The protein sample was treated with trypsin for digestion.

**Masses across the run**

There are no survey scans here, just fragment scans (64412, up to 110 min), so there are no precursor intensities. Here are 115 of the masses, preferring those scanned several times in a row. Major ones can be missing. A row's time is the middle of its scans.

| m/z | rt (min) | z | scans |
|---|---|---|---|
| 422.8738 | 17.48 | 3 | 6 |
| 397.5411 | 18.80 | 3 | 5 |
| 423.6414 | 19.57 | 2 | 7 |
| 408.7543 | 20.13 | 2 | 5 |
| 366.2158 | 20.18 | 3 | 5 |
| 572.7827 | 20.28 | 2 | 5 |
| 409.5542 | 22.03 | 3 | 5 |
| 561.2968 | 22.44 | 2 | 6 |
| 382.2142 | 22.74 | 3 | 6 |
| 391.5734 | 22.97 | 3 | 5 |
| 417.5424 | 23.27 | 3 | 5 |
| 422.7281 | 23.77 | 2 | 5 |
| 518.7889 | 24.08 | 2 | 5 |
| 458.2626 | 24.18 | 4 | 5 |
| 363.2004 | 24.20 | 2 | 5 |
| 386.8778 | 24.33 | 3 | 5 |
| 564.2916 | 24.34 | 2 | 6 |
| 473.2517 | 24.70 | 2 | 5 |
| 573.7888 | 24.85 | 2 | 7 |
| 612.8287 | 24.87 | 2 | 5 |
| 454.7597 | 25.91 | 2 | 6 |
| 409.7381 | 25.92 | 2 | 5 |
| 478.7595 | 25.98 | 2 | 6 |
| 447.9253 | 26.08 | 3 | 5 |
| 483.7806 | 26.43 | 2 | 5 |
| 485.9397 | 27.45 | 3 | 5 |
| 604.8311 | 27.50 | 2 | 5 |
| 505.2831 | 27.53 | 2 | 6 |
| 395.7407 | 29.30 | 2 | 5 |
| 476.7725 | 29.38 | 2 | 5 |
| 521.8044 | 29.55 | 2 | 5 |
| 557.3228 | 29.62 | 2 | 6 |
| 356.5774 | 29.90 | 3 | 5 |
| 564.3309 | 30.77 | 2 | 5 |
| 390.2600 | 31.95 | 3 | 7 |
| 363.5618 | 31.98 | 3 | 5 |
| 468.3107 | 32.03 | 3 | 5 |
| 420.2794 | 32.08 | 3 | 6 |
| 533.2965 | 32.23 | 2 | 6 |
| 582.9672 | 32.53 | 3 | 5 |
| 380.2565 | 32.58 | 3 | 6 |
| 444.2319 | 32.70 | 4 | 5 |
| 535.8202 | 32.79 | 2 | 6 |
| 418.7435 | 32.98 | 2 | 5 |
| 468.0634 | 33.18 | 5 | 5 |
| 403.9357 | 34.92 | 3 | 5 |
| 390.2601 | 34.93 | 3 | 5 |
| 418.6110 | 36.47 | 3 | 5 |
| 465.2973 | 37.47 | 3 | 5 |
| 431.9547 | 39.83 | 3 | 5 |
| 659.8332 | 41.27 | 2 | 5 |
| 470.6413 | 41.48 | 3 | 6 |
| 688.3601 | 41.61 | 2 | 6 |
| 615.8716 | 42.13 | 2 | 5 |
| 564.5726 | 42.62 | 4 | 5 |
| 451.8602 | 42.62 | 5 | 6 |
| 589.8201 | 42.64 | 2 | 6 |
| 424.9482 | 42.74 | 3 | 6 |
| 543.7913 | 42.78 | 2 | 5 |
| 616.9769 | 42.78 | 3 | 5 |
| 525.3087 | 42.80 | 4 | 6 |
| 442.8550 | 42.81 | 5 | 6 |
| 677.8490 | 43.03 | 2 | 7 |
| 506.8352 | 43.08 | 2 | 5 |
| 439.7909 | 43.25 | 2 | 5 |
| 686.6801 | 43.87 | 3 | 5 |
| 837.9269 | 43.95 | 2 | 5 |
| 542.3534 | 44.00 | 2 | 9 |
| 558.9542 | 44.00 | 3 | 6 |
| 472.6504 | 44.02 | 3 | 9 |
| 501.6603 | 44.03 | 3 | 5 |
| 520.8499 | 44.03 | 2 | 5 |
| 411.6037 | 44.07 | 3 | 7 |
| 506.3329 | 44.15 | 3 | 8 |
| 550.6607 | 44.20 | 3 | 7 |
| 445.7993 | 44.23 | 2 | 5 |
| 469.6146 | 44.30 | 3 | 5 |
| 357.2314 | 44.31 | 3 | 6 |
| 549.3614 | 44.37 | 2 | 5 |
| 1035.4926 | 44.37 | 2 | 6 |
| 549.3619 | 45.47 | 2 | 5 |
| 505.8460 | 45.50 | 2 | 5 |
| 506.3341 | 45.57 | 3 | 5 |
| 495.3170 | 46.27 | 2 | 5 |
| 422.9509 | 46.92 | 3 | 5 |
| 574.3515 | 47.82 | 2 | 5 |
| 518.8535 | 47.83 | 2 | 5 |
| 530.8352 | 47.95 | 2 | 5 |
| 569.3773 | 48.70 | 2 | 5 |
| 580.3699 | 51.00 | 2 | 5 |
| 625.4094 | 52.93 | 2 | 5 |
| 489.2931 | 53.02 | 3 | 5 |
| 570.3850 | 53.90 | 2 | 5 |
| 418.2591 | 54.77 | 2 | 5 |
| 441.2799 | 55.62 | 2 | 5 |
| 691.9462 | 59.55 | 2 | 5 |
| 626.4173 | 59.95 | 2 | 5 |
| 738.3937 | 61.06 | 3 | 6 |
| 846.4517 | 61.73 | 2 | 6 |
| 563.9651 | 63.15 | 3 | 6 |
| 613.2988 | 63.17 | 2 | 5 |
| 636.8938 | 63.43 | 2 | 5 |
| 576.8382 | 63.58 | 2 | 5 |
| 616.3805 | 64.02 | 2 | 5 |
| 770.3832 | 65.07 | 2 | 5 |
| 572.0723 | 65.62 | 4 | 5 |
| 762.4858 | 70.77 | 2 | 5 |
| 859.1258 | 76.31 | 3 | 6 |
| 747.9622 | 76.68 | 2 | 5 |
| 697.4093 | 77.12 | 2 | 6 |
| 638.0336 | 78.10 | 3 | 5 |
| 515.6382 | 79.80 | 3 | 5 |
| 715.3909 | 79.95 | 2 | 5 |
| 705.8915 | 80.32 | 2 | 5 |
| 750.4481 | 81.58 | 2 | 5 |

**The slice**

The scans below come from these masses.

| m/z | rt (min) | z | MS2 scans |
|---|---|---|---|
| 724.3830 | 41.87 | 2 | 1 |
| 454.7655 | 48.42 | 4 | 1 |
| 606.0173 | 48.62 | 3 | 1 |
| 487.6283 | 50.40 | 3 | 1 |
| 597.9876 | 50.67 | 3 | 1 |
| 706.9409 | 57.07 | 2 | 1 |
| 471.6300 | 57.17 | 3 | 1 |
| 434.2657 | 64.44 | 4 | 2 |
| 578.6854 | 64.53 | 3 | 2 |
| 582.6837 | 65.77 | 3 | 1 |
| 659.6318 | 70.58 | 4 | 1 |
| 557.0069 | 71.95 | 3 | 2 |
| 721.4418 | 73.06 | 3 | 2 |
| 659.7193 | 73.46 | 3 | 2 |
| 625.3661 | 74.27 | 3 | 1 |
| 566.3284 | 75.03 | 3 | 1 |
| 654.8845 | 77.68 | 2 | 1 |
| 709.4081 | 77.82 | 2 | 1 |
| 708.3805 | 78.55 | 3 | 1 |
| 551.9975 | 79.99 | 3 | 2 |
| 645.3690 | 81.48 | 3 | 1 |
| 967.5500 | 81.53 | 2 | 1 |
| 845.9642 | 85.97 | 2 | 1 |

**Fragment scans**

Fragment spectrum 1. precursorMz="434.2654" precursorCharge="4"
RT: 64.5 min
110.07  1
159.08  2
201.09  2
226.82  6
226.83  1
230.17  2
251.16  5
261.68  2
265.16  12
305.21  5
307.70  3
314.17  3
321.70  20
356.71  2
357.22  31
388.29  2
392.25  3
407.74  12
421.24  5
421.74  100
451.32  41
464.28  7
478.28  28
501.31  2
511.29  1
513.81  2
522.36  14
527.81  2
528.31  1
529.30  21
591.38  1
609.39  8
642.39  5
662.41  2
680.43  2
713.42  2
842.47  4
Hits:
1. (+304.21)-SHLAELVASAK(+304.21) - 99%
Assignments: 110.07 -> Imm-H | 159.08 -> AS internal | 201.09 -> AE internal | 261.68 -> y2^2 | 265.16 -> b2^2 | 305.21 -> tag ion | 314.17 -> LAE internal | 321.70 -> b3^2 | 357.22 -> b4^2 | 392.25 -> b1 | 421.74 -> b5^2 | 451.32 -> y1 | 478.28 -> b6^2 | 501.31 -> a2 | 511.29 -> b2-H2O | 522.36 -> y2 | 527.81 -> b7^2 | 529.30 -> b2 | 591.38 -> y3-H2O | 609.39 -> y3 | 642.39 -> b3 | 662.41 -> y4-H2O | 680.43 -> y4 | 713.42 -> b4 | 842.47 -> b5

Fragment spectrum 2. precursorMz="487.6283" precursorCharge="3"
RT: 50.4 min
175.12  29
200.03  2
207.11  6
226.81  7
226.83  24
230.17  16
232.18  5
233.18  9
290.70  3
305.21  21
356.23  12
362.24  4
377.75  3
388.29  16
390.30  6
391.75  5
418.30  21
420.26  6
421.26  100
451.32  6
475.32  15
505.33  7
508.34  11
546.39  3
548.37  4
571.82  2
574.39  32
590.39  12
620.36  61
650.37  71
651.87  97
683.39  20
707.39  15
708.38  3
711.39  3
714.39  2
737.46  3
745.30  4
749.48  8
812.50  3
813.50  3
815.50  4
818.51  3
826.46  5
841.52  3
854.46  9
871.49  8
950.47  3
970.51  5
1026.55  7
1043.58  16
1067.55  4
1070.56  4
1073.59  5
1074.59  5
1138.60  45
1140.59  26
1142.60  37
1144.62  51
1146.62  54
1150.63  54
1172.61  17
Hits:
1. (+304.21)-ISDSFK(+304.21)R - 99%
Assignments: 175.12 -> y1 | 305.21 -> tag ion | 377.75 -> y3^2 | 390.30 -> a1 | 418.30 -> b1 | 421.26 -> y4^2 | 505.33 -> b2 | 590.39 -> y2-NH3 | 620.36 -> b3 | 707.39 -> b4 | 737.46 -> y3-NH3 | 826.46 -> a5 | 841.52 -> y4 | 854.46 -> b5 | 1026.55 -> y6-NH3 | 1043.58 -> y6

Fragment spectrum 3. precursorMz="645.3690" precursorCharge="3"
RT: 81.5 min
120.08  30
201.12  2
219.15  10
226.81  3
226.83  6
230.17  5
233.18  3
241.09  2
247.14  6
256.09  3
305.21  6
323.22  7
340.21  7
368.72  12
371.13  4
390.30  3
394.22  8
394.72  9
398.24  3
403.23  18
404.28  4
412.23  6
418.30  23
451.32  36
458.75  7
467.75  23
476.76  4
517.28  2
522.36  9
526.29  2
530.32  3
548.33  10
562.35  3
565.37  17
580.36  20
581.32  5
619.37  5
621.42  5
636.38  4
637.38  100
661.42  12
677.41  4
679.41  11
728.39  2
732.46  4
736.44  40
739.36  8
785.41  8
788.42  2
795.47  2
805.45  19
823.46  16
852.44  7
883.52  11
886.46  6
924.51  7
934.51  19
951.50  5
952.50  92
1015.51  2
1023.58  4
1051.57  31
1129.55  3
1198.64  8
Hits:
1. (+304.21)-LFNGSEVFVGEK(+304.21) - 99%
Assignments: 120.08 -> Imm-F | 219.15 -> VF-CO internal | 247.14 -> VF internal | 305.21 -> tag ion | 390.30 -> a1 | 418.30 -> b1 | 451.32 -> y1 | 562.35 -> y2-H2O | 565.37 -> b2 | 580.36 -> y2 | 619.37 -> y3-H2O | 637.38 -> y3 | 679.41 -> b3 | 805.45 -> b5-H2O | 823.46 -> b5 | 883.52 -> y5 | 924.51 -> a6 | 952.50 -> b6 | 1023.58 -> a7 | 1051.57 -> b7 | 1198.64 -> b8
Looks chimeric with: (+304.21)-SSEMLYNWVAK(+304.21) (3+), giving 522.36 -> y2 | 621.42 -> y3 | 739.36 -> b4 | 852.44 -> b5 | 1015.51 -> b6 | 1129.55 -> b7

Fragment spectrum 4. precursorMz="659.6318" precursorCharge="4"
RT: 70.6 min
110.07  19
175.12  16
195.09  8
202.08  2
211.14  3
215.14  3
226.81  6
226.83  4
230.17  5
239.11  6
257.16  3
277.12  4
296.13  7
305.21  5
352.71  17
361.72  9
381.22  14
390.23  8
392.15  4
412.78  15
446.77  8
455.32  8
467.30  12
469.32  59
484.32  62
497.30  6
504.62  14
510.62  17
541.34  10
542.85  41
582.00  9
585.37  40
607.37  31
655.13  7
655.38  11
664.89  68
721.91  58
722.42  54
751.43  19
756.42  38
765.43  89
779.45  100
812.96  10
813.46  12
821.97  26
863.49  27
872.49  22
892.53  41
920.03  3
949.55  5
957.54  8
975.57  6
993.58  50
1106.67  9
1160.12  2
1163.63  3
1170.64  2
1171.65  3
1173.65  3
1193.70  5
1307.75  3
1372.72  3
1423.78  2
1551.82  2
Hits:
1. (+304.21)-SK(+304.21)IFEDNSLTIGHTPLVR - 99%
Assignments: 110.07 -> Imm-H | 175.12 -> y1 | 195.09 -> GH internal | 202.08 -> NS internal | 211.14 -> PL internal | 215.14 -> LT internal | 239.11 -> HT internal | 257.16 -> y2-NH3 | 277.12 -> FE internal | 296.13 -> GHT internal | 305.21 -> tag ion | 352.71 -> y6-H2O^2 | 361.72 -> y6^2 | 381.22 -> y7-H2O^2 | 390.23 -> y7^2 | 392.15 -> FED internal | 412.78 -> b2^2 | 446.77 -> y8^2 | 467.30 -> y4-NH3 | 469.32 -> b3^2 | 484.32 -> y4 | 497.30 -> y9^2 | 542.85 -> b4^2 | 585.37 -> y5 | 607.37 -> b5^2 | 655.13 -> p-H2O^4 | 655.38 -> p-NH3^4 | 664.89 -> b6^2 | 721.91 -> b7^2 | 756.42 -> b8-H2O^2 | 765.43 -> b8^2 | 779.45 -> y7 | 812.96 -> b9-H2O^2 | 813.46 -> b9-NH3^2 | 821.97 -> b9^2 | 863.49 -> b10-H2O^2 | 872.49 -> b10^2 | 892.53 -> y8 | 920.03 -> b11-H2O^2 | 957.54 -> b12^2 | 975.57 -> y9-H2O | 993.58 -> y9 | 1106.67 -> y10 | 1193.70 -> y11 | 1307.75 -> y12 | 1551.82 -> y14

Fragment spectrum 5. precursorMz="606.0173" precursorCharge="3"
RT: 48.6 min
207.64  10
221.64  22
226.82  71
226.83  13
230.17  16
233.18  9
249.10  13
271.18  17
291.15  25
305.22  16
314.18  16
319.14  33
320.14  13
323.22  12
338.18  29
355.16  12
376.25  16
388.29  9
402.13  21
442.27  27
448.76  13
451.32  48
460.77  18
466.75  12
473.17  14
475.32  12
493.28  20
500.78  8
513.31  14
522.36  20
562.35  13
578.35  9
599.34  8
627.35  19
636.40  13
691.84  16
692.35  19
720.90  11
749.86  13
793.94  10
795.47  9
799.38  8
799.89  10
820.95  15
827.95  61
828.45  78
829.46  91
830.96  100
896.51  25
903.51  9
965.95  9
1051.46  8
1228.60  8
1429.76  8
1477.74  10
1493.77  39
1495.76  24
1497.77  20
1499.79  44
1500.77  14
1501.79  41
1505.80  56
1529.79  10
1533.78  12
Hits:
1. (+304.21)-AVSMARPYNAK(+304.21) - 90%
Assignments: 305.22 -> tag ion | 376.25 -> b1 | 448.76 -> y5^2 | 451.32 -> y1 | 460.77 -> b6^2 | 475.32 -> b2 | 500.78 -> b7-NH3^2 | 522.36 -> y2 | 562.35 -> b3 | 636.40 -> y3 | 720.90 -> y10^2 | 896.51 -> y5 | 903.51 -> b6-NH3

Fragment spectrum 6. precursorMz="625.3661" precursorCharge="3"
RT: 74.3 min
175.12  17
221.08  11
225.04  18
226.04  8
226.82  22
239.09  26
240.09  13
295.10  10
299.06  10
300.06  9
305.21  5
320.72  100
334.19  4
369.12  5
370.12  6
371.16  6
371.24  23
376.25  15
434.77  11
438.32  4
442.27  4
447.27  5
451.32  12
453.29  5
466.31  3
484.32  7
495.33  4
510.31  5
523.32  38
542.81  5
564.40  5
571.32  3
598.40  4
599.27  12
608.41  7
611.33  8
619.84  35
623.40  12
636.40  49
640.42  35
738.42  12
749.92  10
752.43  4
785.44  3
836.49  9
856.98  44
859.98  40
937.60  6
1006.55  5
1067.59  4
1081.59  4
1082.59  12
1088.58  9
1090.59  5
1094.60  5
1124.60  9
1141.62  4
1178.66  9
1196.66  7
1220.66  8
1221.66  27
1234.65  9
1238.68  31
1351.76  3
Hits:
1. (+304.21)-AFLPGSQ(+0.98)IDLRPVR - 98%
Assignments: 175.12 -> y1 | 305.21 -> tag ion | 320.72 -> y5^2 | 371.16 -> PGSQ(+0.98) internal | 371.24 -> y3 | 376.25 -> b1 | 434.77 -> y7^2 | 466.31 -> LRPV internal | 495.33 -> a2 | 510.31 -> y4-NH3 | 523.32 -> b2 | 542.81 -> y9^2 | 571.32 -> y10^2 | 599.27 -> PGSQ(+0.98)ID internal | 608.41 -> a3 | 611.33 -> y11-NH3^2 | 619.84 -> y11^2 | 623.40 -> y5-NH3 | 636.40 -> b3 | 640.42 -> y5 | 738.42 -> y6-NH3 | 749.92 -> y13^2 | 752.43 -> b11^2 | 1006.55 -> b7 | 1067.59 -> y9-NH3 | 1124.60 -> y10-NH3 | 1141.62 -> y10 | 1220.66 -> y11-H2O | 1221.66 -> y11-NH3 | 1234.65 -> b9 | 1238.68 -> y11 | 1351.76 -> y12

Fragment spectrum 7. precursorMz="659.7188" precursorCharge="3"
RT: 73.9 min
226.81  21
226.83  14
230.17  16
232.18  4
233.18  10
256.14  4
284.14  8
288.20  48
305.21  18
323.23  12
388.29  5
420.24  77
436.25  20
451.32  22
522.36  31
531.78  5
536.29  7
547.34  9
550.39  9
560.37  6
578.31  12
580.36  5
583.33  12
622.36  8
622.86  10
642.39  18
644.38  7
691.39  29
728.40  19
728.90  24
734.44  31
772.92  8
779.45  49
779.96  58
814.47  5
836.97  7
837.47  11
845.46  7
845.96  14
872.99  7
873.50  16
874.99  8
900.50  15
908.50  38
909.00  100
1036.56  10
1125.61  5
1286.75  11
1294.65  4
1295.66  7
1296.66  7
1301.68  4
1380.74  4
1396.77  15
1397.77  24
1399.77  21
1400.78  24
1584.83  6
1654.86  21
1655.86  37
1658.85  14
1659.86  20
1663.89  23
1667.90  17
Hits:
1. (+304.21)-N(+0.98)GTLPWLRPDAK(+304.21) - 99%
Assignments: 305.21 -> tag ion | 420.24 -> b1 | 451.32 -> y1 | 522.36 -> y2 | 578.31 -> b3 | 622.36 -> b8^2 | 622.86 -> b8^2+i | 691.39 -> b4 | 728.40 -> b10^2 | 728.90 -> b10^2+i | 734.44 -> y4 | 779.45 -> y11^2 | 779.96 -> y11^2+i | 1286.75 -> y8

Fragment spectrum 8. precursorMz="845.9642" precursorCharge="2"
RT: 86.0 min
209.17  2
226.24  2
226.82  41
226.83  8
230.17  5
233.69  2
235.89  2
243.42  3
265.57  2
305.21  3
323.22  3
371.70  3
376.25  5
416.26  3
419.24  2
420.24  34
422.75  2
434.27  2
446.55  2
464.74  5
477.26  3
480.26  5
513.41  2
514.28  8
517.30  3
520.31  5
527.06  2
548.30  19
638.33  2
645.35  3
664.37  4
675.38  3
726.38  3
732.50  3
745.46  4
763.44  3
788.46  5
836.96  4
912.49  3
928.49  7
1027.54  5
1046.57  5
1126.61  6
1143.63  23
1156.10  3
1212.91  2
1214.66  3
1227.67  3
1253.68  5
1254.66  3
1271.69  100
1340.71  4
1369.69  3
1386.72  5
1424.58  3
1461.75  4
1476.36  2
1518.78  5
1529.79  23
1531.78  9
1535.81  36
Hits:
1. (+304.21)-N(+0.98)GAPPWVFTLAGR - 99%
Assignments: 305.21 -> tag ion | 416.26 -> y4 | 420.24 -> b1 | 477.26 -> b2 | 480.26 -> PPWV internal | 517.30 -> y5 | 520.31 -> a3 | 548.30 -> b3 | 645.35 -> b4 | 664.37 -> y6 | 763.44 -> y7 | 836.96 -> p-H2O^2 | 928.49 -> b6 | 1027.54 -> b7 | 1046.57 -> y9 | 1126.61 -> y10-NH3 | 1143.63 -> y10 | 1214.66 -> y11 | 1253.68 -> y12-H2O | 1254.66 -> y12-NH3 | 1271.69 -> y12

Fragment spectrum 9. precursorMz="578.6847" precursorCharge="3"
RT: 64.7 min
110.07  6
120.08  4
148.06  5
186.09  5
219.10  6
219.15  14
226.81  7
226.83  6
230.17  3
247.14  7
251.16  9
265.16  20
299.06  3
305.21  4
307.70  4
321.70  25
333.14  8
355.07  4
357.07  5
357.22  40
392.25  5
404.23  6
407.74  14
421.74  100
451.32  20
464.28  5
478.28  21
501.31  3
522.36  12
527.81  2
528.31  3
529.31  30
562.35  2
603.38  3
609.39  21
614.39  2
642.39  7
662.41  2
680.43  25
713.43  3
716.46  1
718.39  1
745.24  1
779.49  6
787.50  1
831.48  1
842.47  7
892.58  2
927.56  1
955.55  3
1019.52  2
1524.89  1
Same neutral mass as scan 1, at another charge and at about the same time. The peaks in common include scan 1's b5, b5^2, b6^2, b7^2, y1, y2, y3 and y4.
Hits:
1. (+304.21)-SHLAELVASAK(+304.21) - 99%
Assignments: 110.07 -> Imm-H | 265.16 -> b2^2 | 305.21 -> tag ion | 321.70 -> b3^2 | 357.22 -> b4^2 | 392.25 -> b1 | 421.74 -> b5^2 | 451.32 -> y1 | 478.28 -> b6^2 | 501.31 -> a2 | 522.36 -> y2 | 527.81 -> b7^2 | 529.31 -> b2 | 603.38 -> y9^2 | 609.39 -> y3 | 614.39 -> a3 | 642.39 -> b3 | 662.41 -> y4-H2O | 680.43 -> y4 | 713.43 -> b4 | 779.49 -> y5 | 842.47 -> b5 | 892.58 -> y6 | 927.56 -> a6 | 955.55 -> b6

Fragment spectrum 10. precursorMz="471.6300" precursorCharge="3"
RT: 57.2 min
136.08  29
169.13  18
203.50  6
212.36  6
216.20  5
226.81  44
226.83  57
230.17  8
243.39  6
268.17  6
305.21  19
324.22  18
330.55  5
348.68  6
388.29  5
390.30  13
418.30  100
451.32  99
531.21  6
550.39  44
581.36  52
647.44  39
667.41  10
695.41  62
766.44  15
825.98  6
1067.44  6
Hits:
1. (+304.21)-IYNAPVK(+304.21) - 98%
Assignments: 136.08 -> Imm-Y | 268.17 -> APV internal | 305.21 -> tag ion | 324.22 -> y3^2 | 390.30 -> a1 | 418.30 -> b1 | 451.32 -> y1 | 550.39 -> y2 | 581.36 -> b2 | 647.44 -> y3 | 667.41 -> a3 | 695.41 -> b3 | 766.44 -> b4

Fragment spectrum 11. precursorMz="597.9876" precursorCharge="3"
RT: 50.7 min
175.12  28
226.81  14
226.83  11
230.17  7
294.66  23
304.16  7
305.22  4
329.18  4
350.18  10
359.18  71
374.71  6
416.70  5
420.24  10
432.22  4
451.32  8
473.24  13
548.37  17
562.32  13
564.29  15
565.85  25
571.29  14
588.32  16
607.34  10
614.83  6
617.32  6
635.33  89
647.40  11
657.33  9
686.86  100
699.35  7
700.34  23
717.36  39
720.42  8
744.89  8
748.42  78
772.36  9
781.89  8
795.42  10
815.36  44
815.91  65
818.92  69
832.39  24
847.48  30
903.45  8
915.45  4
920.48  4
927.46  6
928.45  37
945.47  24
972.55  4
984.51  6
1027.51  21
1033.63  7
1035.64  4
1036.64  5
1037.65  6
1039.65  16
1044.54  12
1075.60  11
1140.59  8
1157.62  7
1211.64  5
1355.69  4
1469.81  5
Hits:
1. (+304.21)-N(+0.98)GSALVIDEAGRER - 99%
Assignments: 175.12 -> y1 | 294.66 -> y5^2 | 304.16 -> y2 | 305.22 -> tag ion | 329.18 -> GSAL internal | 350.18 -> y6-H2O^2 | 359.18 -> y6^2 | 416.70 -> y7^2 | 420.24 -> b1 | 473.24 -> y8^2 | 564.29 -> b3 | 571.29 -> y5-NH3 | 588.32 -> y5 | 607.34 -> a4 | 614.83 -> y11^2 | 617.32 -> b4-H2O | 635.33 -> b4 | 686.86 -> y13^2 | 699.35 -> y6-H2O | 700.34 -> y6-NH3 | 717.36 -> y6 | 720.42 -> a5 | 744.89 -> b12^2 | 748.42 -> b5 | 815.36 -> y7-NH3 | 832.39 -> y7 | 847.48 -> b6 | 927.46 -> y8-H2O | 928.45 -> y8-NH3 | 945.47 -> y8 | 1027.51 -> y9-NH3 | 1044.54 -> y9 | 1075.60 -> b8 | 1140.59 -> y10-NH3 | 1157.62 -> y10 | 1211.64 -> y11-NH3 | 1355.69 -> y13-NH3

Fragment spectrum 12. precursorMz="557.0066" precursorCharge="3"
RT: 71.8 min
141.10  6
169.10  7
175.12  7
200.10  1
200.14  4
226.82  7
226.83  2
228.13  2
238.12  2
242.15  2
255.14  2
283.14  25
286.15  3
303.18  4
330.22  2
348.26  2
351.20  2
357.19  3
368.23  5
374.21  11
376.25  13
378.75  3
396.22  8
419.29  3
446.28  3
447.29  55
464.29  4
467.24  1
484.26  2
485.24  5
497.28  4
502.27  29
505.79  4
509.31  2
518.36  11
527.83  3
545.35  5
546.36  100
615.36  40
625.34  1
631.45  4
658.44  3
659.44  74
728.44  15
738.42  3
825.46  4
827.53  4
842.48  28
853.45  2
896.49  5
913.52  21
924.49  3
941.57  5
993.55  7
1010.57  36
Hits:
1. (+304.21)-AAVLPANLIQAQR - 99%
Assignments: 141.10 -> PA-CO internal | 169.10 -> PA internal | 175.12 -> y1 | 200.10 -> QA internal | 200.14 -> NL-CO internal | 228.13 -> NL internal | 242.15 -> IQ internal | 283.14 -> PAN internal | 286.15 -> y2-NH3 | 303.18 -> y2 | 348.26 -> a1 | 357.19 -> y3-NH3 | 374.21 -> y3 | 376.25 -> b1 | 396.22 -> LPAN internal | 419.29 -> a2 | 447.29 -> b2 | 484.26 -> y4-H2O | 485.24 -> y4-NH3 | 497.28 -> y9-NH3^2 | 502.27 -> y4 | 505.79 -> y9^2 | 509.31 -> PANLI internal | 518.36 -> a3 | 546.36 -> b3 | 615.36 -> y5 | 631.45 -> a4 | 659.44 -> b4 | 728.44 -> y6 | 825.46 -> y7-NH3 | 827.53 -> b6 | 842.48 -> y7 | 896.49 -> y8-NH3 | 913.52 -> y8 | 941.57 -> b7 | 993.55 -> y9-NH3 | 1010.57 -> y9

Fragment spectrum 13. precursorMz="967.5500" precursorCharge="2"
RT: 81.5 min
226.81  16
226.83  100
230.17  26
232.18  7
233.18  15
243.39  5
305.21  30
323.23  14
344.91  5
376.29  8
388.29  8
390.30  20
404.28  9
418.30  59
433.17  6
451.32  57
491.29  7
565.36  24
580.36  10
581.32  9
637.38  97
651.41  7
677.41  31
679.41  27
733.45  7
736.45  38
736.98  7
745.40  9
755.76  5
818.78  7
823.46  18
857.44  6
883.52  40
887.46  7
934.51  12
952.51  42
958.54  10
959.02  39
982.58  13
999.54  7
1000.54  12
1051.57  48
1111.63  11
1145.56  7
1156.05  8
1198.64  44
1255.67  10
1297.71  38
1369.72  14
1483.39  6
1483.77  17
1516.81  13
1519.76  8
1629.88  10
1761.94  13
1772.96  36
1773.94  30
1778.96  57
The same neutral mass as scan 3, at another charge and at about the same time. The peaks in common include that scan's b5, b6, b7, b8, y1, y2, y3 and y5.
Hits:
1. (+304.21)-LFNGSEVFVGEK(+304.21) - 99%
Assignments: 305.21 -> tag ion | 390.30 -> a1 | 418.30 -> b1 | 451.32 -> y1 | 565.36 -> b2 | 580.36 -> y2 | 637.38 -> y3 | 651.41 -> a3 | 679.41 -> b3 | 736.45 -> y4 | 823.46 -> b5 | 883.52 -> y5 | 952.51 -> b6 | 958.54 -> p-H2O^2 | 959.02 -> p-NH3^2 | 982.58 -> y6 | 1051.57 -> b7 | 1111.63 -> y7 | 1198.64 -> b8 | 1255.67 -> y9 | 1297.71 -> b9 | 1369.72 -> y10 | 1483.77 -> b11 | 1516.81 -> y11

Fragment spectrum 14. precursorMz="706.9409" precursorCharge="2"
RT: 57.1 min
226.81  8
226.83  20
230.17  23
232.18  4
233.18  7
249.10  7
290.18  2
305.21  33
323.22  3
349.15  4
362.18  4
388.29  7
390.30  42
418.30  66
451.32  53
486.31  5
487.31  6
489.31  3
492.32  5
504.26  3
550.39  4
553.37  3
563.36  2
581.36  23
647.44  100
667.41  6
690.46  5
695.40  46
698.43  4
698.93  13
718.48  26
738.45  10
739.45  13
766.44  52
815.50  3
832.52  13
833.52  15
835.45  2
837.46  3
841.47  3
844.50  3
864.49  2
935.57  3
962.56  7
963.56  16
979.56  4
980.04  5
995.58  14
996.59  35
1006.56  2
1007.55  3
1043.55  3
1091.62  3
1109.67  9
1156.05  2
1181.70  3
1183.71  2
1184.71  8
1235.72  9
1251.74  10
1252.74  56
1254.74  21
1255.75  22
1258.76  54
Same neutral mass as scan 10, in a different charge state and at about the same time. Recurring here: scan 10's b1, b2, b3, b4, y1, y2 and y3.
Hits:
1. (+304.21)-IYNAPVK(+304.21) - 99%
Assignments: 305.21 -> tag ion | 349.15 -> YNA internal | 390.30 -> a1 | 418.30 -> b1 | 451.32 -> y1 | 550.39 -> y2 | 553.37 -> a2 | 581.36 -> b2 | 647.44 -> y3 | 667.41 -> a3 | 695.40 -> b3 | 698.43 -> p-NH3^2 | 718.48 -> y4 | 738.45 -> a4 | 766.44 -> b4 | 815.50 -> y5-NH3 | 832.52 -> y5 | 962.56 -> b6 | 995.58 -> y6

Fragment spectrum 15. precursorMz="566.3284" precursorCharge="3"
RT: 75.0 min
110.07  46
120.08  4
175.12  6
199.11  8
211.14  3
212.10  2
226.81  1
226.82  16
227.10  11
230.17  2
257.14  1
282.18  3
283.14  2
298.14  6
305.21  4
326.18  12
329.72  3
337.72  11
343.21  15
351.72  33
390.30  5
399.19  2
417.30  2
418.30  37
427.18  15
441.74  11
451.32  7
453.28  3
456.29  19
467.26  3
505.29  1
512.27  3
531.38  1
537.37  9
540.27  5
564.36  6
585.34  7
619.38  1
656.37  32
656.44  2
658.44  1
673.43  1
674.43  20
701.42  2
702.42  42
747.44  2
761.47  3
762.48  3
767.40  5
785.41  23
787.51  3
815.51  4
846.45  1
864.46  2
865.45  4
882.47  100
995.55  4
Hits:
1. (+304.21)-LFHIPEAEIPAR - 99%
Assignments: 110.07 -> Imm-H | 120.08 -> Imm-F | 175.12 -> y1 | 199.11 -> PE-CO internal | 211.14 -> IP internal | 227.10 -> PE internal | 282.18 -> IPA internal | 298.14 -> PEA internal | 305.21 -> tag ion | 326.18 -> y3-NH3 | 343.21 -> y3 | 351.72 -> b3^2 | 390.30 -> a1 | 418.30 -> b1 | 427.18 -> PEAE internal | 441.74 -> y8^2 | 456.29 -> y4 | 537.37 -> a2 | 540.27 -> PEAEI internal | 585.34 -> y5 | 656.37 -> y6 | 674.43 -> a3 | 702.42 -> b3 | 767.40 -> y7-H2O | 785.41 -> y7 | 787.51 -> a4 | 815.51 -> b4 | 864.46 -> y8-H2O | 865.45 -> y8-NH3 | 882.47 -> y8 | 995.55 -> y9

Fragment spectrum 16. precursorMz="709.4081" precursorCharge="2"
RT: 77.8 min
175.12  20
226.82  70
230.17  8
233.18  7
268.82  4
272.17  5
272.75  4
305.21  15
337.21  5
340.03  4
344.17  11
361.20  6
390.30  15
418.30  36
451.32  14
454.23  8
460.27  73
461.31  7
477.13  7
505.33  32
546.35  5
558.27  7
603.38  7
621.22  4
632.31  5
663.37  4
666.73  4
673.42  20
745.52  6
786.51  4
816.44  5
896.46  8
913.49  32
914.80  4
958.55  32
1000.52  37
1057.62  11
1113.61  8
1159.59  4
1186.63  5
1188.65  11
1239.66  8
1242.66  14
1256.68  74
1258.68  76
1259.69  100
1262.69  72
Hits:
1. (+304.21)-LSPALGDVWR - 99%
Assignments: 175.12 -> y1 | 305.21 -> tag ion | 344.17 -> y2-NH3 | 361.20 -> y2 | 390.30 -> a1 | 418.30 -> b1 | 454.23 -> PALGD internal | 460.27 -> y3 | 505.33 -> b2 | 558.27 -> y4-NH3 | 632.31 -> y5 | 673.42 -> b4 | 786.51 -> b5 | 816.44 -> y7 | 896.46 -> y8-NH3 | 913.49 -> y8 | 958.55 -> b7 | 1000.52 -> y9 | 1057.62 -> b8

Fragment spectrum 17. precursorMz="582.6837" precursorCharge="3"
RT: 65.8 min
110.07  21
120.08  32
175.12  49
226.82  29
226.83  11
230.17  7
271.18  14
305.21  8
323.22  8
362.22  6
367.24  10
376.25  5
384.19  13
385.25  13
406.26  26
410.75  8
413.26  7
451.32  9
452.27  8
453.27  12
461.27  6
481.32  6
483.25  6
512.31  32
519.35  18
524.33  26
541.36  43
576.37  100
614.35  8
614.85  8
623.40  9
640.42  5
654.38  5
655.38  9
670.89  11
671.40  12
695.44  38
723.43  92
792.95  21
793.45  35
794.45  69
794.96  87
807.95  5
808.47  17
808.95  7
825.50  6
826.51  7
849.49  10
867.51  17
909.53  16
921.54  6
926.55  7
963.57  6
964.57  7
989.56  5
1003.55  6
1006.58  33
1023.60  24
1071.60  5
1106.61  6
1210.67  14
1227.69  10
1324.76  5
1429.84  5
Hits:
1. (+304.21)-TIGFPTANVPLRR - 99%
Assignments: 120.08 -> Imm-F | 175.12 -> y1 | 271.18 -> y4^2 | 305.21 -> tag ion | 367.24 -> PLR internal | 384.19 -> PTAN internal | 406.26 -> b1 | 413.26 -> y7^2 | 483.25 -> PTANV internal | 512.31 -> y9^2 | 519.35 -> b2 | 524.33 -> y4-NH3 | 541.36 -> y4 | 576.37 -> b3 | 614.35 -> y11^2 | 614.85 -> y11^2+i | 623.40 -> y5-NH3 | 640.42 -> y5 | 670.89 -> y12^2 | 671.40 -> y12^2+i | 695.44 -> a4 | 723.43 -> b4 | 808.47 -> y7-NH3 | 825.50 -> y7 | 909.53 -> y8-NH3 | 921.54 -> b6 | 926.55 -> y8 | 1006.58 -> y9-NH3 | 1023.60 -> y9 | 1106.61 -> b8 | 1210.67 -> y11-NH3 | 1227.69 -> y11

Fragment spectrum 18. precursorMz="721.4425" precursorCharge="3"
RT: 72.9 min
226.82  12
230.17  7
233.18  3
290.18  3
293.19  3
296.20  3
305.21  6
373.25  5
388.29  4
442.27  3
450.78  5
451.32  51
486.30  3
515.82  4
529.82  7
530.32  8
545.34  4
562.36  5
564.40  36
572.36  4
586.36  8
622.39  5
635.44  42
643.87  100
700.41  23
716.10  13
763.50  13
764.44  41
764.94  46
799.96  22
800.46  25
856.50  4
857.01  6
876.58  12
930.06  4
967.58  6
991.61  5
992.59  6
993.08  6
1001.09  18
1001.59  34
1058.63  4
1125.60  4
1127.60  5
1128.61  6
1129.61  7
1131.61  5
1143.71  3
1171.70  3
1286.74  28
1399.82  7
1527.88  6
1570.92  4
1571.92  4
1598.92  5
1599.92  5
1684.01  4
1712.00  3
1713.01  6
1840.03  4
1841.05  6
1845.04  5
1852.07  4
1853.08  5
Hits:
1. (+304.21)-TRPIQASLDLQALK(+304.21) - 99%
Assignments: 305.21 -> tag ion | 442.27 -> b5-NH3^2 | 450.78 -> b5^2 | 451.32 -> y1 | 486.30 -> b6^2 | 529.82 -> b7^2 | 530.32 -> b7^2+i | 545.34 -> b2-NH3 | 562.36 -> b2 | 564.40 -> y2 | 586.36 -> b8^2 | 635.44 -> y3 | 643.87 -> b9^2 | 700.41 -> b10^2 | 763.50 -> y4 | 764.44 -> b11^2 | 764.94 -> b11^2+i | 799.96 -> b12^2 | 800.46 -> b12^2+i | 856.50 -> b13^2 | 857.01 -> b13^2+i | 876.58 -> y5 | 991.61 -> y6 | 1058.63 -> b7 | 1143.71 -> a8 | 1171.70 -> b8 | 1286.74 -> b9 | 1399.82 -> b10 | 1527.88 -> b11 | 1570.92 -> a12 | 1571.92 -> a12+i | 1598.92 -> b12 | 1599.92 -> b12+i | 1684.01 -> a13 | 1712.00 -> b13 | 1713.01 -> b13+i

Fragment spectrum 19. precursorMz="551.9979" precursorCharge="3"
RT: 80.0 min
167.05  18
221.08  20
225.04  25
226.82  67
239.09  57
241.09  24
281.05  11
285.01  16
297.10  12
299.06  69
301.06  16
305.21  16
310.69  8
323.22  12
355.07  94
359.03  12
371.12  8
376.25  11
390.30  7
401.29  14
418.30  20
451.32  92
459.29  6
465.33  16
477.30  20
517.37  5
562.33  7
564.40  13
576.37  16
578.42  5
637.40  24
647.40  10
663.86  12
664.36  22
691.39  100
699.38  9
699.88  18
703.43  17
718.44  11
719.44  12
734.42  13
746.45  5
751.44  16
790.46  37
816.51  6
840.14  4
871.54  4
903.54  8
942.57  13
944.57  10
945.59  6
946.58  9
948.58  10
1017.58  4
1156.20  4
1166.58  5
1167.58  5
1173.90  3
Hits:
1. (+304.21)-ATVN(+0.98)VLNWK(+304.21) - 99%
Assignments: 305.21 -> tag ion | 310.69 -> y2-NH3^2 | 376.25 -> b1 | 451.32 -> y1 | 459.29 -> b2-H2O | 477.30 -> b2 | 576.37 -> b3 | 637.40 -> y2 | 691.39 -> b4 | 734.42 -> y3-NH3 | 751.44 -> y3 | 790.46 -> b5 | 903.54 -> b6 | 1017.58 -> b7

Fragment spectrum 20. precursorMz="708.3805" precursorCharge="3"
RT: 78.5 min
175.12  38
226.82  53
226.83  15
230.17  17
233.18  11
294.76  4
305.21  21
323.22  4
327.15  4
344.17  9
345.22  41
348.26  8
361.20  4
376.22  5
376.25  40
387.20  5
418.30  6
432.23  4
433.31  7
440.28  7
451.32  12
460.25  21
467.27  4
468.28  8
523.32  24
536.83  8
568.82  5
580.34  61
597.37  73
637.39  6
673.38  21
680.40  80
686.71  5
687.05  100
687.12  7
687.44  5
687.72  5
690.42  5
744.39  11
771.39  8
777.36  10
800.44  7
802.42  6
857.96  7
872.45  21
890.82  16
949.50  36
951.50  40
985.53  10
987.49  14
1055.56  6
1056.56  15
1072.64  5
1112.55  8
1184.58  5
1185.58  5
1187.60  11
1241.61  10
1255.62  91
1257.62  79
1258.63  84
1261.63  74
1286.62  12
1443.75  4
Hits: no confident match
Several fragments fit a peptide of similar m/z: (+304.21)-YFEQLAWR (2+), giving 175.12 -> y1 | 361.20 -> y2 | 432.23 -> y3 | 673.38 -> y5 | 744.39 -> b3 | 802.42 -> y6 | 872.45 -> b4 | 949.50 -> y7 | 985.53 -> b5

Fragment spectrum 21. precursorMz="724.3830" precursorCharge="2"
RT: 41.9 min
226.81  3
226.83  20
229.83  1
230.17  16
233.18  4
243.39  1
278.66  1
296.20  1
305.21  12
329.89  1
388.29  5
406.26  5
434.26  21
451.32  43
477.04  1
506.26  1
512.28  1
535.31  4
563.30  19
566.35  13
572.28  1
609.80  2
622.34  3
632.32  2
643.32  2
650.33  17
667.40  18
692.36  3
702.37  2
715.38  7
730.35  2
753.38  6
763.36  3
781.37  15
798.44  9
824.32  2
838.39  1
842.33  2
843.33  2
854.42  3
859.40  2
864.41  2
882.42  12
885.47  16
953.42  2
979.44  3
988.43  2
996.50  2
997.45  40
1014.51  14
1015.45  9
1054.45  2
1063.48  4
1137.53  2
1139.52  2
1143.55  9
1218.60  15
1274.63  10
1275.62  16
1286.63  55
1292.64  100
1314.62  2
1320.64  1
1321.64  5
Hits:
1. (+304.21)-EESMTDK(+304.21) - 99%
Assignments: 305.21 -> tag ion | 406.26 -> a1 | 434.26 -> b1 | 451.32 -> y1 | 535.31 -> a2 | 563.30 -> b2 | 566.35 -> y2 | 622.34 -> a3 | 632.32 -> b3-H2O | 650.33 -> b3 | 667.40 -> y3 | 715.38 -> p-H2O^2 | 753.38 -> a4 | 763.36 -> b4-H2O | 781.37 -> b4 | 798.44 -> y4 | 854.42 -> a5 | 864.41 -> b5-H2O | 882.42 -> b5 | 885.47 -> y5 | 979.44 -> b6-H2O | 996.50 -> y6-H2O | 997.45 -> b6 | 1014.51 -> y6

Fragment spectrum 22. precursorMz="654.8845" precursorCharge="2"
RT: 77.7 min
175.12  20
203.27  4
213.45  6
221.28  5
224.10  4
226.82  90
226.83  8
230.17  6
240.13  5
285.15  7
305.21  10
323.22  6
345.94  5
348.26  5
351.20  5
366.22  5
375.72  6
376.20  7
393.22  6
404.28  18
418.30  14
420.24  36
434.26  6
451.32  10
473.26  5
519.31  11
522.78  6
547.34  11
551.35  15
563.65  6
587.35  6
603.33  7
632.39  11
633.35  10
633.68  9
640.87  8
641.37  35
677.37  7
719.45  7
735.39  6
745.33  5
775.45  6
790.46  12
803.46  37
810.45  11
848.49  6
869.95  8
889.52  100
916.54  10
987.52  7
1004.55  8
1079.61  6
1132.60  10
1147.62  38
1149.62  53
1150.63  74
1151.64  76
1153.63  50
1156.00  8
Hits:
1. (+304.21)-N(+0.98)VIGNIFAR - 99%
Assignments: 175.12 -> y1 | 285.15 -> IGN internal | 305.21 -> tag ion | 376.20 -> y3-NH3 | 393.22 -> y3 | 420.24 -> b1 | 519.31 -> b2 | 603.33 -> y5-NH3 | 632.39 -> b3 | 677.37 -> y6 | 790.46 -> y7 | 803.46 -> b5 | 889.52 -> y8 | 916.54 -> b6

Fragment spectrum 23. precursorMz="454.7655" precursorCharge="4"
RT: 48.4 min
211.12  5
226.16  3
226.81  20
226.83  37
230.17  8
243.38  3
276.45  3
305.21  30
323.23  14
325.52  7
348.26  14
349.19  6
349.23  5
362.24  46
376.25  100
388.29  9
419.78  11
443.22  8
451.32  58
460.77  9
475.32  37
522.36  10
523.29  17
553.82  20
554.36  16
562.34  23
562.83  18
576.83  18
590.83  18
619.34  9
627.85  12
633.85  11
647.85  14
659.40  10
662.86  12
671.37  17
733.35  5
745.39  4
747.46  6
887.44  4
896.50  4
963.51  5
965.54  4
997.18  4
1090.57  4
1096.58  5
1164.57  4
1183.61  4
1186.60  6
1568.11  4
The same neutral mass as scan 5, at another charge and at about the same time. Recurring here: scan 5's b1, b2, b6^2, y1 and y2.
Hits:
1. (+304.21)-AVSMARPYNAK(+304.21) - 99%
Assignments: 226.16 -> y1^2 | 305.21 -> tag ion | 348.26 -> a1 | 376.25 -> b1 | 451.32 -> y1 | 460.77 -> b6^2 | 475.32 -> b2 | 522.36 -> y2 | 553.82 -> y7-NH3^2 | 590.83 -> b8^2 | 619.34 -> y8-NH3^2 | 627.85 -> y8^2 | 647.85 -> b9^2 | 662.86 -> y9-NH3^2 | 671.37 -> y9^2

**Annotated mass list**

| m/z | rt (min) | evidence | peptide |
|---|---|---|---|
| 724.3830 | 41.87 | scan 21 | (+304.21)-EESMTDK(+304.21) |
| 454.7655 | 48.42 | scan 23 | (+304.21)-AVSMARPYNAK(+304.21) |
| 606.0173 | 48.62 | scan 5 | (+304.21)-AVSMARPYNAK(+304.21) |
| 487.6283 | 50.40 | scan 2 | (+304.21)-ISDSFK(+304.21)R |
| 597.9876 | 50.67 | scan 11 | (+304.21)-N(+0.98)GSALVIDEAGRER |
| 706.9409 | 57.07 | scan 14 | (+304.21)-IYNAPVK(+304.21) |
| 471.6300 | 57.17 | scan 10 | (+304.21)-IYNAPVK(+304.21) |
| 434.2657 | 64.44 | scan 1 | (+304.21)-SHLAELVASAK(+304.21) |
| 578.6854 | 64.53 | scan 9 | (+304.21)-SHLAELVASAK(+304.21) |
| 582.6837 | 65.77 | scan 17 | (+304.21)-TIGFPTANVPLRR |
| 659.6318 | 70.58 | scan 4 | (+304.21)-SK(+304.21)IFEDNSLTIGHTPLVR |
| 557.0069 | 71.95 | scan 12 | (+304.21)-AAVLPANLIQAQR |
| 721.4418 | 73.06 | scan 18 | (+304.21)-TRPIQASLDLQALK(+304.21) |
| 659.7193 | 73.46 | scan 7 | (+304.21)-N(+0.98)GTLPWLRPDAK(+304.21) |
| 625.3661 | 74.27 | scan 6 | (+304.21)-AFLPGSQ(+0.98)IDLRPVR |
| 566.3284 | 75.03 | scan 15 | (+304.21)-LFHIPEAEIPAR |
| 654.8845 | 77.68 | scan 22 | (+304.21)-N(+0.98)VIGNIFAR |
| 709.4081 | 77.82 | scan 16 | (+304.21)-LSPALGDVWR |
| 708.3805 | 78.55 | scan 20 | unknown |
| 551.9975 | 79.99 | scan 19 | (+304.21)-ATVN(+0.98)VLNWK(+304.21) |
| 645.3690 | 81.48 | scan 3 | (+304.21)-LFNGSEVFVGEK(+304.21) |
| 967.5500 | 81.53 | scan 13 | (+304.21)-LFNGSEVFVGEK(+304.21) |
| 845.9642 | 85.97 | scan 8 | (+304.21)-N(+0.98)GAPPWVFTLAGR |